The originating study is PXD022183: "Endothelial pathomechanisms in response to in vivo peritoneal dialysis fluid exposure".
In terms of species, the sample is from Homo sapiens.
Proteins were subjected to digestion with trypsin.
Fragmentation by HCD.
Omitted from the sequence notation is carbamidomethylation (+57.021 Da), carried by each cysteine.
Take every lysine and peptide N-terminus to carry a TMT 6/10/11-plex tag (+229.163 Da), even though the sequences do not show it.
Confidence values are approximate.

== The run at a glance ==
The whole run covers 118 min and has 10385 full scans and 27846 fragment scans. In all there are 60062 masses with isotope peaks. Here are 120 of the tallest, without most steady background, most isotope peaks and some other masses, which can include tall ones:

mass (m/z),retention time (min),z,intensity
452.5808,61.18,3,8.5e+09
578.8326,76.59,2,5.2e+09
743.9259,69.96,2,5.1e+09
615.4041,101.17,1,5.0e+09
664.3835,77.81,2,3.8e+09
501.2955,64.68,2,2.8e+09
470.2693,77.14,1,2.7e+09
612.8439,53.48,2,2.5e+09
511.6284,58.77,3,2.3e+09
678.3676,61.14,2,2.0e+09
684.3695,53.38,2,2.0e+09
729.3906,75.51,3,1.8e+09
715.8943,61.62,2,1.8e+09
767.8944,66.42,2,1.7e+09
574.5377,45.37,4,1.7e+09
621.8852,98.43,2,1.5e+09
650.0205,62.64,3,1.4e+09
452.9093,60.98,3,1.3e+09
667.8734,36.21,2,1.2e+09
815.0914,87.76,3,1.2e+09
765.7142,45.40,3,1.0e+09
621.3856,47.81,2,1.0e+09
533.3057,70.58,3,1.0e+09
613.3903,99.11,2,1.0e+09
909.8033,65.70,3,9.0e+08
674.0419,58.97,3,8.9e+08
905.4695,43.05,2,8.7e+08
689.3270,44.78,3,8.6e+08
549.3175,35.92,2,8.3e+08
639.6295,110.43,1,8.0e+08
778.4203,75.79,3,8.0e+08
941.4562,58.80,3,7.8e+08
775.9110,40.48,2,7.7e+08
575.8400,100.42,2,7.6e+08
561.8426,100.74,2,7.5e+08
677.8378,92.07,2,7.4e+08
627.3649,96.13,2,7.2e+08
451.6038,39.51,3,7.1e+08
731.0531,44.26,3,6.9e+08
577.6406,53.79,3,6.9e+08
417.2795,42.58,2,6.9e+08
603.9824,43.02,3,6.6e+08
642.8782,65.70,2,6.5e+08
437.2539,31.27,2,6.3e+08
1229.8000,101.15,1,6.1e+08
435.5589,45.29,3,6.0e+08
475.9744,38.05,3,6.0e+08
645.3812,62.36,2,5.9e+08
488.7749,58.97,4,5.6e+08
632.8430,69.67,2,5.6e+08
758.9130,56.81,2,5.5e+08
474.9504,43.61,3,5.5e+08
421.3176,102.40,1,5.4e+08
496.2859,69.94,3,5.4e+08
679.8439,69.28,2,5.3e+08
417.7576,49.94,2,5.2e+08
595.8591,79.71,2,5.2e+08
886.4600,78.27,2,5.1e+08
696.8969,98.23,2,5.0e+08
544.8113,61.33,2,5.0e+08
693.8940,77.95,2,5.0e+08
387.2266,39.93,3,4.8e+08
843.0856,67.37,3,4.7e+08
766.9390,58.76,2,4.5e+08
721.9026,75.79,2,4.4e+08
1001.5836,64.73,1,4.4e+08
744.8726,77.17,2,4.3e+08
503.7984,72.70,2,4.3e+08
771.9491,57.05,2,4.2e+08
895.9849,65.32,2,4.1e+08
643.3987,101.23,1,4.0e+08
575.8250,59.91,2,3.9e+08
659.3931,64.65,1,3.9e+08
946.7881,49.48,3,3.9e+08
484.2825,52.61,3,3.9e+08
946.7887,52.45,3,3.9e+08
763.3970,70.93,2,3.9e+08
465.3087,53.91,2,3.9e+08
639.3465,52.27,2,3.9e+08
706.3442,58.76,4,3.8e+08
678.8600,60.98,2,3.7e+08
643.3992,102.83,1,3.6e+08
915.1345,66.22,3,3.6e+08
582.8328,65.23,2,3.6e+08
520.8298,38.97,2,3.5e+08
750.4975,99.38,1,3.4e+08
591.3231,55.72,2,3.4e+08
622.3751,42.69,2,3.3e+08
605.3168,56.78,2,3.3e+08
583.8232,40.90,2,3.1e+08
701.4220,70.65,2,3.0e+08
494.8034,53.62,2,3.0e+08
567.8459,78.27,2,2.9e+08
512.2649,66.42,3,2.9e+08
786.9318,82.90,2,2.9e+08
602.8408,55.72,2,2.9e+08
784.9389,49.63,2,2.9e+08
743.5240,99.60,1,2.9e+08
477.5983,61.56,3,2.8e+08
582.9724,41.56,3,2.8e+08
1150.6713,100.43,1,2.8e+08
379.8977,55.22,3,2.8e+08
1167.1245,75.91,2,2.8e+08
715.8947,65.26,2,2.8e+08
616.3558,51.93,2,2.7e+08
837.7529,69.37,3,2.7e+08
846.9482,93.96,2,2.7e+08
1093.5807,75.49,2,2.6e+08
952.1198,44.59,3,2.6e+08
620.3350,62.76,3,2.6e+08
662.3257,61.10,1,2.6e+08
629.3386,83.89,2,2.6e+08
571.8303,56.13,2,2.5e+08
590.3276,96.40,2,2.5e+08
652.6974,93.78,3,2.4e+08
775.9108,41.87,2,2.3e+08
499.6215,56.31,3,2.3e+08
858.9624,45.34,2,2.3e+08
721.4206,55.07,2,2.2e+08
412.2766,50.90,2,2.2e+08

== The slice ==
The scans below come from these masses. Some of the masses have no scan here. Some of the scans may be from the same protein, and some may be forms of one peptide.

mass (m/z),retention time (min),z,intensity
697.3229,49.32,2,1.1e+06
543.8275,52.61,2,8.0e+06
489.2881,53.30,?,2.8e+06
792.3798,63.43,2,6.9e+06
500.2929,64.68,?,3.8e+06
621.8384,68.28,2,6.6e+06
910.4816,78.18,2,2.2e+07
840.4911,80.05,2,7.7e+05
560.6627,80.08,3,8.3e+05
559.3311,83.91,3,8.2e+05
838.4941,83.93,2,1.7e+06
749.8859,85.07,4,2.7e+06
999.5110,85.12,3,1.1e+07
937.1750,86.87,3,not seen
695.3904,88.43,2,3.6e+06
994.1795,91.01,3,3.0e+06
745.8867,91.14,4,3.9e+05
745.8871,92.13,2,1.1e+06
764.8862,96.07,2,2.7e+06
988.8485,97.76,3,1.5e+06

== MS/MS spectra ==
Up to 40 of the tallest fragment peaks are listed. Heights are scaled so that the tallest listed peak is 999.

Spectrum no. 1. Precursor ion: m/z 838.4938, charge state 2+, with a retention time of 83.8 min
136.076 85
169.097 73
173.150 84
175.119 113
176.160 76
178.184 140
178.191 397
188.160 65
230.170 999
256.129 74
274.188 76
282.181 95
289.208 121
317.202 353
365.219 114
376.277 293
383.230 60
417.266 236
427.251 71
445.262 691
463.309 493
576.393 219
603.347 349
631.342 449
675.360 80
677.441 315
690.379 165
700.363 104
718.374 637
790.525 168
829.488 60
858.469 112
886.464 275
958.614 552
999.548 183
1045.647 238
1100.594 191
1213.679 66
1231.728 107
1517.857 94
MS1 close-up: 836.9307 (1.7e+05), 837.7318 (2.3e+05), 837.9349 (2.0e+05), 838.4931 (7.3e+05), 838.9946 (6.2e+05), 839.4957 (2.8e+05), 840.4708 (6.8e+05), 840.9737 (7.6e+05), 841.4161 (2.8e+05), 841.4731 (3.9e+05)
Annotation:
m/z 169.097: int PA
m/z 230.170: cleaved tag
m/z 256.129: int SPA
m/z 282.181: int PAL
m/z 289.208: a1
m/z 317.202: b1
m/z 376.277: y1
m/z 383.230: int PALT
m/z 417.266: a2
m/z 427.251: b2-H2O
m/z 445.262: b2
m/z 463.309: y2
m/z 576.393: y3
m/z 603.347: a3
m/z 631.342: b3
m/z 677.441: y4
m/z 690.379: a4
m/z 700.363: b4-H2O
m/z 718.374: b4
m/z 790.525: y5
m/z 829.488: precursor-H2O++
m/z 858.469: a6
m/z 886.464: b6
m/z 958.614: y7
m/z 999.548: b7
m/z 1045.647: y8
m/z 1100.594: b8
m/z 1213.679: b9
m/z 1231.728: y9
Ranked matches:
1) SQWSPALTISK: 99%
From: Ubiquitin-conjugating enzyme E2 D2 (UBE2D2, P62837) (or a close relative)

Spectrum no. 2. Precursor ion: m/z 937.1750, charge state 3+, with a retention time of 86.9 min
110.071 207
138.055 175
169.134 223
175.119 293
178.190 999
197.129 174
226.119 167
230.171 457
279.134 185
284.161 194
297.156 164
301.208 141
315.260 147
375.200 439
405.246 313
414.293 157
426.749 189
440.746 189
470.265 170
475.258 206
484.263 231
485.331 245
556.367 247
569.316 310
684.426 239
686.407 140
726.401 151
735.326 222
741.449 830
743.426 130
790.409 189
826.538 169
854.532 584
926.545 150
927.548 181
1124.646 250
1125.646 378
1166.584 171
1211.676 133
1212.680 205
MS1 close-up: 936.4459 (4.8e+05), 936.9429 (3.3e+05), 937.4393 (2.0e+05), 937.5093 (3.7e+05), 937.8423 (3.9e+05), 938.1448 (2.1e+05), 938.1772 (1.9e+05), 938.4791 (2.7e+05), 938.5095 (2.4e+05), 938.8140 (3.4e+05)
Annotation:
m/z 175.119: y1
m/z 230.171: cleaved tag
m/z 284.161: int PVS
m/z 297.156: int PQA
m/z 301.208: b1
m/z 414.293: b2
m/z 485.331: b3
m/z 556.367: b4
m/z 684.426: b5
m/z 741.449: b6
m/z 826.538: a7
m/z 854.532: b7
m/z 926.545: y9
m/z 1124.646: y11
m/z 1211.676: y12
Ranked matches:
1) ALAAQGLPVSCTAESPTPQALATGIR: 90%
From: Uroporphyrinogen-III synthase (Mgu, P10746)

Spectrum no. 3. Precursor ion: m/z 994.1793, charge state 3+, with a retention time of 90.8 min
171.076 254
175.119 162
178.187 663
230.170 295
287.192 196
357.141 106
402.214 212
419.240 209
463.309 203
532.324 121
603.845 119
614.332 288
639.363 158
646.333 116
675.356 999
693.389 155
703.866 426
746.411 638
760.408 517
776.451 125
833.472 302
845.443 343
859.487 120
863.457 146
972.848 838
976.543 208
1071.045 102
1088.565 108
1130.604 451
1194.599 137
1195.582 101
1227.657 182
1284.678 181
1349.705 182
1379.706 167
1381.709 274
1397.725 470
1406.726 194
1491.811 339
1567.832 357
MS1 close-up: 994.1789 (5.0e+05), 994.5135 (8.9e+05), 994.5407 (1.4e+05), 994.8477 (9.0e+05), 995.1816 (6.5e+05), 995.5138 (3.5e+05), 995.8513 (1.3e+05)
Annotation:
m/z 175.119: y1
m/z 230.170: cleaved tag
m/z 287.192: b1
m/z 357.141: int P(+15.99)GAD
m/z 402.214: y3-NH3
m/z 419.240: y3
m/z 532.324: y4
m/z 614.332: y11-CH4SO++
m/z 646.333: y11++
m/z 675.356: b12++
m/z 693.389: b5-NH3
m/z 703.866: b13++
m/z 760.408: b14++
m/z 776.451: y6
m/z 845.443: b16++
m/z 859.487: y7-CH4SO
m/z 863.457: b7-NH3
m/z 972.848: precursor-CH4SO+++
m/z 976.543: b8-NH3
m/z 1130.604: y10-CH4SO
m/z 1194.599: y10
m/z 1227.657: y11-CH4SO
m/z 1284.678: y12-CH4SO
m/z 1349.705: b12
m/z 1397.725: y13-CH4SO
m/z 1406.726: b13
m/z 1567.832: y15-CH4SO
Ranked matches:
1) GPP(+15.99)GRP(+15.99)GLP(+15.99)GADGLP(+15.99)GPP(+15.99)GTM(+15.99)LMLPFR: 35%
2) another sequence or form: 65%
From: Collagen alpha-1(V) chain (COL5A1, P20908) (or a close relative), if the peptide is right

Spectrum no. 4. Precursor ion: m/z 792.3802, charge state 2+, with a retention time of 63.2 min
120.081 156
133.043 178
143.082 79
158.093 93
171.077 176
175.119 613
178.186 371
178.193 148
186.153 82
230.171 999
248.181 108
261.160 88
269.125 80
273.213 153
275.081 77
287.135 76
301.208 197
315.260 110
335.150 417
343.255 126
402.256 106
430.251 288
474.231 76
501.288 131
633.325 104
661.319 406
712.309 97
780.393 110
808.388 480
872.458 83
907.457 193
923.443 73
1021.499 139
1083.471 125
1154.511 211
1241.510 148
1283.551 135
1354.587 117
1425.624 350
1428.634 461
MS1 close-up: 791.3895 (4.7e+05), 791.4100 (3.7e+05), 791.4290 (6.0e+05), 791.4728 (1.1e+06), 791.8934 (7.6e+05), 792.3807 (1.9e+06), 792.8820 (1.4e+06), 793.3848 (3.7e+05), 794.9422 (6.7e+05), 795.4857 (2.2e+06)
Annotation:
m/z 120.081: imm F
m/z 133.043: imm C(cam)
m/z 158.093: y1-NH3
m/z 175.119: y1
m/z 230.171: cleaved tag
m/z 273.213: a1
m/z 275.081: int NC
m/z 287.135: y2-NH3
m/z 301.208: b1
m/z 402.256: a2
m/z 430.251: b2
m/z 501.288: b3
m/z 633.325: a4
m/z 661.319: b4
m/z 780.393: a5
m/z 808.388: b5
m/z 907.457: b6
m/z 923.443: y7
m/z 1021.499: b7
m/z 1083.471: y8
m/z 1154.511: y9
m/z 1283.551: y10
Ranked matches:
1) AEACFVNCVER: 99%
From: Mitochondrial import inner membrane translocase subunit Tim8 A (TIMM8A, O60220)

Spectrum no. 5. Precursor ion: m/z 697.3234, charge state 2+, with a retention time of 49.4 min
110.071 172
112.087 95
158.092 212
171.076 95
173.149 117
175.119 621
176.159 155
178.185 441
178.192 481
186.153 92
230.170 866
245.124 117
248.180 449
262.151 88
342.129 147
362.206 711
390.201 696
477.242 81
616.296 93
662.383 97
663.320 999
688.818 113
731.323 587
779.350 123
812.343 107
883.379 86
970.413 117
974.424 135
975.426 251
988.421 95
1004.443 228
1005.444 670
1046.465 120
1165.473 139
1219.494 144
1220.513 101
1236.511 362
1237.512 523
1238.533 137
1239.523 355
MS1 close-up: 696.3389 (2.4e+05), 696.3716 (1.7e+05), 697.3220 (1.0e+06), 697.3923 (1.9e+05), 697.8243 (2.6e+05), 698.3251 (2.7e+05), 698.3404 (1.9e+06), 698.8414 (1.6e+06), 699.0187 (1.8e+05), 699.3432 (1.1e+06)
Annotation:
m/z 112.087: imm R-NH3
m/z 158.092: y1-NH3
m/z 175.119: y1
m/z 230.170: cleaved tag
m/z 245.124: y2-NH3
m/z 262.151: y2
m/z 342.129: int PED
m/z 362.206: a1
m/z 390.201: b1
m/z 477.242: y5
m/z 616.296: b3
m/z 663.320: y6
m/z 731.323: b4
m/z 974.424: b6
m/z 1004.443: y9
Ranked matches:
1) CPEDWGASSR: 99%
From: Macrophage mannose receptor 1 (MRC1, P22897)

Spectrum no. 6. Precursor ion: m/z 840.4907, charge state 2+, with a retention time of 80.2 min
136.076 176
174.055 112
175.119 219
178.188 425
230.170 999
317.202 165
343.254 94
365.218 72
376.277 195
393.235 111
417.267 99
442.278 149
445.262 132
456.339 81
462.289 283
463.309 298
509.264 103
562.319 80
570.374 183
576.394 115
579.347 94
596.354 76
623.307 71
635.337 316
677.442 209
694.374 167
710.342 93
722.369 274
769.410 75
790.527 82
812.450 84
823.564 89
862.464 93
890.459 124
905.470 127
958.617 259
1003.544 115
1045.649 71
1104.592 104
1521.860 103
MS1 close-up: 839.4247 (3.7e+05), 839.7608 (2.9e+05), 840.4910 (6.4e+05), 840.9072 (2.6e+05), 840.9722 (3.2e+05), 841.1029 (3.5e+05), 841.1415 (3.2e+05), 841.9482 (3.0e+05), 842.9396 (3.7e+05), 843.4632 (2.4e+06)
Relative to scan 1, the neutral mass is about 3.99 Da heavier. The peaks in common include that scan's b2, y1, y2, y3, y4, y5, y7 and y8. Moved by the same mass: scan 1's b3 to 635.337, b4 to 722.369, b6 to 890.459, b7 to 1003.544, b8 to 1104.592.
Annotation:
m/z 230.170: cleaved tag
m/z 317.202: b1
m/z 376.277: y1
m/z 417.267: a2
m/z 445.262: b2
m/z 463.309: y2
m/z 576.394: y3
m/z 635.337: b3
m/z 677.442: y4
m/z 694.374: a4
m/z 722.369: b4
m/z 790.527: y5
m/z 862.464: a6
m/z 890.459: b6
m/z 958.617: y7
m/z 1003.544: b7
m/z 1045.649: y8
m/z 1104.592: b8
Ranked matches:
1) SQW(+3.99)SPALTISK: 90%
From: Ubiquitin-conjugating enzyme E2 D2 (UBE2D2, P62837) (or a close relative)

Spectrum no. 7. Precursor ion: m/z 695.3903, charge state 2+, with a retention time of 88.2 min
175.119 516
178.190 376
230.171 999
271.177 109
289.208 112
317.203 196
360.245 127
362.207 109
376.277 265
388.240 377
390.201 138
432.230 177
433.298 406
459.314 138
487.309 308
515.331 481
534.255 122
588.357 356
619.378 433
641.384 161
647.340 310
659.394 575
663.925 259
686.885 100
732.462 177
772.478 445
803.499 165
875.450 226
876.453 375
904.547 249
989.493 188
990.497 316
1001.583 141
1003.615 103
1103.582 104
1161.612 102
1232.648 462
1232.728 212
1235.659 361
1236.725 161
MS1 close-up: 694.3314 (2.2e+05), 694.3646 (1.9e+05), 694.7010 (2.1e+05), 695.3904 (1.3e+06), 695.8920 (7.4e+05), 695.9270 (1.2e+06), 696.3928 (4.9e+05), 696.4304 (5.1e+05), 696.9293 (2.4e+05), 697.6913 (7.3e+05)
Annotation:
m/z 175.119: y1
m/z 230.171: cleaved tag
m/z 271.177: y2-NH3
m/z 362.207: a1
m/z 390.201: b1
m/z 515.331: y4
m/z 534.255: b3
m/z 647.340: b4
m/z 875.450: b6
m/z 989.493: b7
Ranked matches:
1) CSGLIDNLIR: 99%
From: NADH dehydrogenase [ubiquinone] 1 subunit C2 (NDUFC2, O95298) (or a close relative)

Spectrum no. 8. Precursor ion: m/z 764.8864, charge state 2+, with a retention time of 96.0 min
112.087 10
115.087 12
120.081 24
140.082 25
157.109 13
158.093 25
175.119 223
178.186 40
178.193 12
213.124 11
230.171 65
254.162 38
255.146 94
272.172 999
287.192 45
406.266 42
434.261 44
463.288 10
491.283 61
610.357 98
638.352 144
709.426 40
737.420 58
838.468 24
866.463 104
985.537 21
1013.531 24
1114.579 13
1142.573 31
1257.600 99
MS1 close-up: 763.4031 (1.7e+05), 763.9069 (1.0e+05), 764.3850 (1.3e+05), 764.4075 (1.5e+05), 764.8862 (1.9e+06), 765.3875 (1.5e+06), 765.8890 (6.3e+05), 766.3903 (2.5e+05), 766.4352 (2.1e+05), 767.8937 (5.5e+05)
Annotation:
m/z 112.087: imm R-NH3
m/z 120.081: imm F
m/z 157.109: y1-H2O
m/z 158.093: y1-NH3
m/z 175.119: y1
m/z 230.171: cleaved tag
m/z 254.162: y2-H2O
m/z 255.146: y2-NH3
m/z 272.172: y2
m/z 287.192: b1
m/z 406.266: a2
m/z 434.261: b2
m/z 463.288: a3
m/z 491.283: b3
m/z 610.357: a4
m/z 638.352: b4
m/z 709.426: a5
m/z 737.420: b5
m/z 838.468: a6
m/z 866.463: b6
m/z 985.537: a7
m/z 1013.531: b7
m/z 1114.579: a8
m/z 1142.573: b8
m/z 1257.600: b9
Ranked matches:
1) GFGFVEFEDPR: 99%
From: Serine/arginine-rich splicing factor 5 (SRSF5, Q13243)

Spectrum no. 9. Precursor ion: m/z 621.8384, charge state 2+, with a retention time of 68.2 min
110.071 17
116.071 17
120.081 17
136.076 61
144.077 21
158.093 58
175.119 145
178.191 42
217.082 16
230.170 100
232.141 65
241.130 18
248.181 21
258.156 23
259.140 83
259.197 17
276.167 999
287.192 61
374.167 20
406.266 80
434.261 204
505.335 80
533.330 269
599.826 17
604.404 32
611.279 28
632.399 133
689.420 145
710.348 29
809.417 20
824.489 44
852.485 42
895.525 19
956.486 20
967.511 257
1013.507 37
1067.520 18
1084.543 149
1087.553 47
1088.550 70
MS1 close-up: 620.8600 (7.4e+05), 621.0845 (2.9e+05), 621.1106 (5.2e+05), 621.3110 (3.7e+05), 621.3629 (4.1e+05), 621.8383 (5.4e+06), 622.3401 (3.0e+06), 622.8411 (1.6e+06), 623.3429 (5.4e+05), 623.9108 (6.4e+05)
Annotation:
m/z 120.081: imm F
m/z 136.076: imm Y
m/z 158.093: y1-NH3
m/z 175.119: y1
m/z 217.082: int DT
m/z 230.170: cleaved tag
m/z 258.156: y2-H2O
m/z 259.140: y2-NH3
m/z 259.197: a1
m/z 276.167: y2
m/z 287.192: b1
m/z 374.167: y3-NH3
m/z 406.266: a2
m/z 434.261: b2
m/z 505.335: a3
m/z 533.330: b3
m/z 604.404: a4
m/z 611.279: y5
m/z 632.399: b4
m/z 689.420: b5
m/z 710.348: y6
m/z 809.417: y7
m/z 824.489: a6
m/z 852.485: b6
m/z 956.486: y8
m/z 967.511: b7
Ranked matches:
1) GFVVGYDTR: 99%
From: Glucose 1,6-bisphosphate synthase (PGM2L1, Q6PCE3)

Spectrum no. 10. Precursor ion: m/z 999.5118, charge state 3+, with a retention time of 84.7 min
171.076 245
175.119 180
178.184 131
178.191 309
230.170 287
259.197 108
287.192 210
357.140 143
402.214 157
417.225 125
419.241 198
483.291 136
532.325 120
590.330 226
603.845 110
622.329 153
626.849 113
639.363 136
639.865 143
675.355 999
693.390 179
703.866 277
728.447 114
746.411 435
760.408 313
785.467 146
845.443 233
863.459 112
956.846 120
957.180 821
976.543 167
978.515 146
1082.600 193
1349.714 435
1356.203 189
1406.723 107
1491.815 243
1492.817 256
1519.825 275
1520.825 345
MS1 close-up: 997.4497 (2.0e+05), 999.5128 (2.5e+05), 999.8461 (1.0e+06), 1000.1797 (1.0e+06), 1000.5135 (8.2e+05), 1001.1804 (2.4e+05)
Annotation: no assignments
Ranked matches: unidentified

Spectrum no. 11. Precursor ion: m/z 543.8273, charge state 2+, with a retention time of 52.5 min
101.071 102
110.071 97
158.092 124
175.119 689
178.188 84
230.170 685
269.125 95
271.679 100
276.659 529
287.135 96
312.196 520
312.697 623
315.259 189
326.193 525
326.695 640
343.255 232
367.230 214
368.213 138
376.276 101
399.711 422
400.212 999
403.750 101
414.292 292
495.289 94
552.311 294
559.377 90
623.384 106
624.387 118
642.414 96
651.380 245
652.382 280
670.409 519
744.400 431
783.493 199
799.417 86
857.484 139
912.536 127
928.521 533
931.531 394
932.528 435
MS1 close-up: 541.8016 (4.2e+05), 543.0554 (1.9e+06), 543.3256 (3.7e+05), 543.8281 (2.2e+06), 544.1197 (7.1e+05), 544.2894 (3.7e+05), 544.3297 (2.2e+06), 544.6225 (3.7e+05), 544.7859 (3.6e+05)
Annotation:
m/z 101.071: imm Q
m/z 158.092: y1-NH3
m/z 175.119: y1
m/z 230.170: cleaved tag
m/z 287.135: y2-NH3
m/z 315.259: a1
m/z 343.255: b1
m/z 414.292: b2
m/z 642.414: a4
m/z 670.409: b4
m/z 744.400: y6
m/z 783.493: b5
m/z 912.536: b6
Ranked matches:
1) IAQQLER: 90%
2) LAQQLER: 5%
The I/L forms fit the peaks equally well.
From: Charged multivesicular body protein 6 (CHMP6, Q96FZ7) (or a close relative)

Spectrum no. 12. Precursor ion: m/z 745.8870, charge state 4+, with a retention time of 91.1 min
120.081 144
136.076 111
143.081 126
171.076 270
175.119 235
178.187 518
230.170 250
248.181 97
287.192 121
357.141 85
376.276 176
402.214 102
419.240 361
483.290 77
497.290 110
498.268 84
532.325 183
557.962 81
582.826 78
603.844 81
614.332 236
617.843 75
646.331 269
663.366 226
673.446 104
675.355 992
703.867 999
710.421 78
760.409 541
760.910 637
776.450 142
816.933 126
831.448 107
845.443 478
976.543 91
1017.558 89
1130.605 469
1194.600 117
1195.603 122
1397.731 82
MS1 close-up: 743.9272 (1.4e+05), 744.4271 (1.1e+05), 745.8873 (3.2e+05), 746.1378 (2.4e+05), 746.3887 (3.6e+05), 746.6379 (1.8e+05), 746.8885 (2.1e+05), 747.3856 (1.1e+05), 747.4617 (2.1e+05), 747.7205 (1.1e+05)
Annotation:
m/z 120.081: imm F
m/z 143.081: int P(+15.99)G-CO
m/z 171.076: int P(+15.99)G
m/z 175.119: y1
m/z 230.170: cleaved tag
m/z 287.192: b1
m/z 357.141: int P(+15.99)GAD
m/z 402.214: y3-NH3
m/z 419.240: y3
m/z 497.290: b3
m/z 532.325: y4
m/z 614.332: y11-CH4SO++
m/z 617.843: b11++
m/z 646.331: y11++
m/z 663.366: y5
m/z 675.355: b12++
m/z 703.867: b13++
m/z 710.421: b5
m/z 760.409: b14++
m/z 760.910: b14++ M+1
m/z 776.450: y6
m/z 816.933: b15++
m/z 845.443: b16++
m/z 976.543: b8-NH3
m/z 1017.558: y9-CH4SO
m/z 1130.605: y10-CH4SO
m/z 1194.600: y10
m/z 1195.603: y10 M+1
m/z 1397.731: y13-CH4SO
Ranked matches:
1) GPP(+15.99)GRP(+15.99)GLP(+15.99)GADGLP(+15.99)GPP(+15.99)GTM(+15.99)LMLPFR: 65%
2) another sequence or form: 35%
From: Collagen alpha-1(V) chain (COL5A1, P20908) (or a close relative), if the peptide is right

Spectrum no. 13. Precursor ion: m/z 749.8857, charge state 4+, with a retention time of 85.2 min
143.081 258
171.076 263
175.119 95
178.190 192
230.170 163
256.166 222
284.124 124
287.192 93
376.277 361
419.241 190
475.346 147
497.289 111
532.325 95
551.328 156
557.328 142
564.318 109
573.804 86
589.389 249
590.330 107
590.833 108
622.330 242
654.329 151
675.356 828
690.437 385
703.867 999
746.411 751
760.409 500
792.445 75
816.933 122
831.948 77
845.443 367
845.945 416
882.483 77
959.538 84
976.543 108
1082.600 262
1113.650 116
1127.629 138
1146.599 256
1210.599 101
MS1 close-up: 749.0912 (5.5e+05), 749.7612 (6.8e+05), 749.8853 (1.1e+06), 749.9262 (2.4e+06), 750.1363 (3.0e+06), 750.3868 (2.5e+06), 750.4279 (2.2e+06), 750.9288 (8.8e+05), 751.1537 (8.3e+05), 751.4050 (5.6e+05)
Annotation: no assignments
Ranked matches: unknown

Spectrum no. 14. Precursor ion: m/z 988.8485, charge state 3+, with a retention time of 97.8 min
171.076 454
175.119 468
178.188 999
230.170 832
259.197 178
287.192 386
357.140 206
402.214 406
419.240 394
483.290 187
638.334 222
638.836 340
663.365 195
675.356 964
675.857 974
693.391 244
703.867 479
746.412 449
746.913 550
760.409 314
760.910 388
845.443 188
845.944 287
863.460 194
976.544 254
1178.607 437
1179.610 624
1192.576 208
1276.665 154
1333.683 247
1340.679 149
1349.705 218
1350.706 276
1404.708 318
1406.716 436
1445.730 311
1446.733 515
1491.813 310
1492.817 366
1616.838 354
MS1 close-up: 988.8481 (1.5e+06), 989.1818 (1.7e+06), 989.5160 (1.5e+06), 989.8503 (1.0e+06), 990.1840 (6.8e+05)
Annotation:
m/z 171.076: int P(+15.99)G
m/z 175.119: y1
m/z 230.170: cleaved tag
m/z 259.197: a1
m/z 287.192: b1
m/z 357.140: int P(+15.99)GAD
m/z 402.214: y3-NH3
m/z 419.240: y3
m/z 638.334: y11++
m/z 638.836: y11++ M+1
m/z 663.365: y5
m/z 675.356: b12++
m/z 675.857: b12++ M+1
m/z 693.391: b5-NH3
m/z 703.867: b13++
m/z 760.409: b14++
m/z 760.910: b14++ M+1
m/z 845.443: b16++
m/z 845.944: b16++ M+1
m/z 863.460: b7-NH3
m/z 976.544: b8-NH3
m/z 1178.607: y10
m/z 1179.610: y10 M+1
m/z 1349.705: b12
m/z 1350.706: b12 M+1
m/z 1406.716: b13
m/z 1445.730: y13
m/z 1446.733: y13 M+1
Ranked matches:
1) GPP(+15.99)GRP(+15.99)GLP(+15.99)GADGLP(+15.99)GPP(+15.99)GTMLMLPFR: 35%
2) another sequence or form: 65%
From: Collagen alpha-1(V) chain (COL5A1, P20908) (or a close relative), if the peptide is right

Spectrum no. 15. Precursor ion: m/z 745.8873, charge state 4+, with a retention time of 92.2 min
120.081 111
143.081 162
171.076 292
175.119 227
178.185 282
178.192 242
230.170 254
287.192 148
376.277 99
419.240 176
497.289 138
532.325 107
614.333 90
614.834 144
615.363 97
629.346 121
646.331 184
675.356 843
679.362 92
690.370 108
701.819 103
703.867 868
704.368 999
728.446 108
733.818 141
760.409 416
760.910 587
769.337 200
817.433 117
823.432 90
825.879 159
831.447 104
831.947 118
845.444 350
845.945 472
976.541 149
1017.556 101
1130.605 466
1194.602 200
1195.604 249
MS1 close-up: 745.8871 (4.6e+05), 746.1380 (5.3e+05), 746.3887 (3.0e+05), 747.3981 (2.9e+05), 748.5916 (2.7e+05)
Annotation:
m/z 120.081: imm F
m/z 143.081: int P(+15.99)G-CO
m/z 171.076: int P(+15.99)G
m/z 175.119: y1
m/z 230.170: cleaved tag
m/z 287.192: b1
m/z 419.240: y3
m/z 497.289: b3
m/z 532.325: y4
m/z 614.333: y11-CH4SO++
m/z 615.363: y5-CH4SO
m/z 646.331: y11++
m/z 675.356: b12++
m/z 679.362: y5
m/z 703.867: b13++
m/z 704.368: b13++ M+1
m/z 728.446: y6-CH4SO
m/z 760.409: b14++
m/z 760.910: b14++ M+1
m/z 845.444: b16++
m/z 845.945: b16++ M+1
m/z 976.541: b8-NH3
m/z 1017.556: y9-CH4SO
m/z 1130.605: y10-CH4SO
m/z 1194.602: y10
m/z 1195.604: y10 M+1
Ranked matches:
1) GPP(+15.99)GRP(+15.99)GLP(+15.99)GADGLP(+15.99)GPP(+15.99)GTMLM(+15.99)LPFR: 25%
2) GP(+15.99)P(+15.99)GRPGLP(+15.99)GADGLP(+15.99)GPP(+15.99)GTMLM(+15.99)LPFR: 10%
3) another sequence or form: 65%
The site of the modification is ambiguous.
From: Collagen alpha-1(V) chain (COL5A1, P20908) (or a close relative), if the peptide is right

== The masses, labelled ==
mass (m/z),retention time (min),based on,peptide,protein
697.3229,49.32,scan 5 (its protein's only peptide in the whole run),CPEDWGASSR,MRC1 (rests on one peptide)
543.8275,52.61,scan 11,IAQQLER,CHMP6 (or a close relative)
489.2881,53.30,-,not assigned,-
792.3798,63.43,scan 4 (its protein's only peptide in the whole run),AEACFVNCVER,TIMM8A (rests on one peptide)
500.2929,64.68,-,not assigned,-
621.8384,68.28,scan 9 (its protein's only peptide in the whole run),GFVVGYDTR,PGM2L1 (rests on one peptide)
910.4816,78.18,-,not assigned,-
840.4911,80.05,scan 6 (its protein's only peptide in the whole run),SQW(+3.99)SPALTISK,UBE2D2 (or a close relative) (rests on one peptide)
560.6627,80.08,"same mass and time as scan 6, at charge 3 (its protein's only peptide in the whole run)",SQW(+3.99)SPALTISK,UBE2D2 (or a close relative) (rests on one peptide)
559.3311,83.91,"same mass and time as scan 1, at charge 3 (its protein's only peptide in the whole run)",SQWSPALTISK,UBE2D2 (or a close relative) (rests on one peptide)
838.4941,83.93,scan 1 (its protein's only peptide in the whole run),SQWSPALTISK,UBE2D2 (or a close relative) (rests on one peptide)
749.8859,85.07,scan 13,not assigned,-
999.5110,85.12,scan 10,not assigned,-
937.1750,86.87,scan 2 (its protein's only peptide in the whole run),ALAAQGLPVSCTAESPTPQALATGIR,Mgu (rests on one peptide)
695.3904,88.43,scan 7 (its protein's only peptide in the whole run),CSGLIDNLIR,NDUFC2 (or a close relative) (rests on one peptide)
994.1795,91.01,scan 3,GPP(+15.99)GRP(+15.99)GLP(+15.99)GADGLP(+15.99)GPP(+15.99)GTM(+15.99)LMLPFR (only a guess),"COL5A1 (or a close relative), if the peptide is right"
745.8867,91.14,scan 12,GPP(+15.99)GRP(+15.99)GLP(+15.99)GADGLP(+15.99)GPP(+15.99)GTM(+15.99)LMLPFR (uncertain),"COL5A1 (or a close relative), if the peptide is right"
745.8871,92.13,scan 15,GPP(+15.99)GRP(+15.99)GLP(+15.99)GADGLP(+15.99)GPP(+15.99)GTMLM(+15.99)LPFR (only a guess),"COL5A1 (or a close relative), if the peptide is right"
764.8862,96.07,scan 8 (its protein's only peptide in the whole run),GFGFVEFEDPR,SRSF5 (rests on one peptide)
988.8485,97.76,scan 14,GPP(+15.99)GRP(+15.99)GLP(+15.99)GADGLP(+15.99)GPP(+15.99)GTMLMLPFR (only a guess),"COL5A1 (or a close relative), if the peptide is right"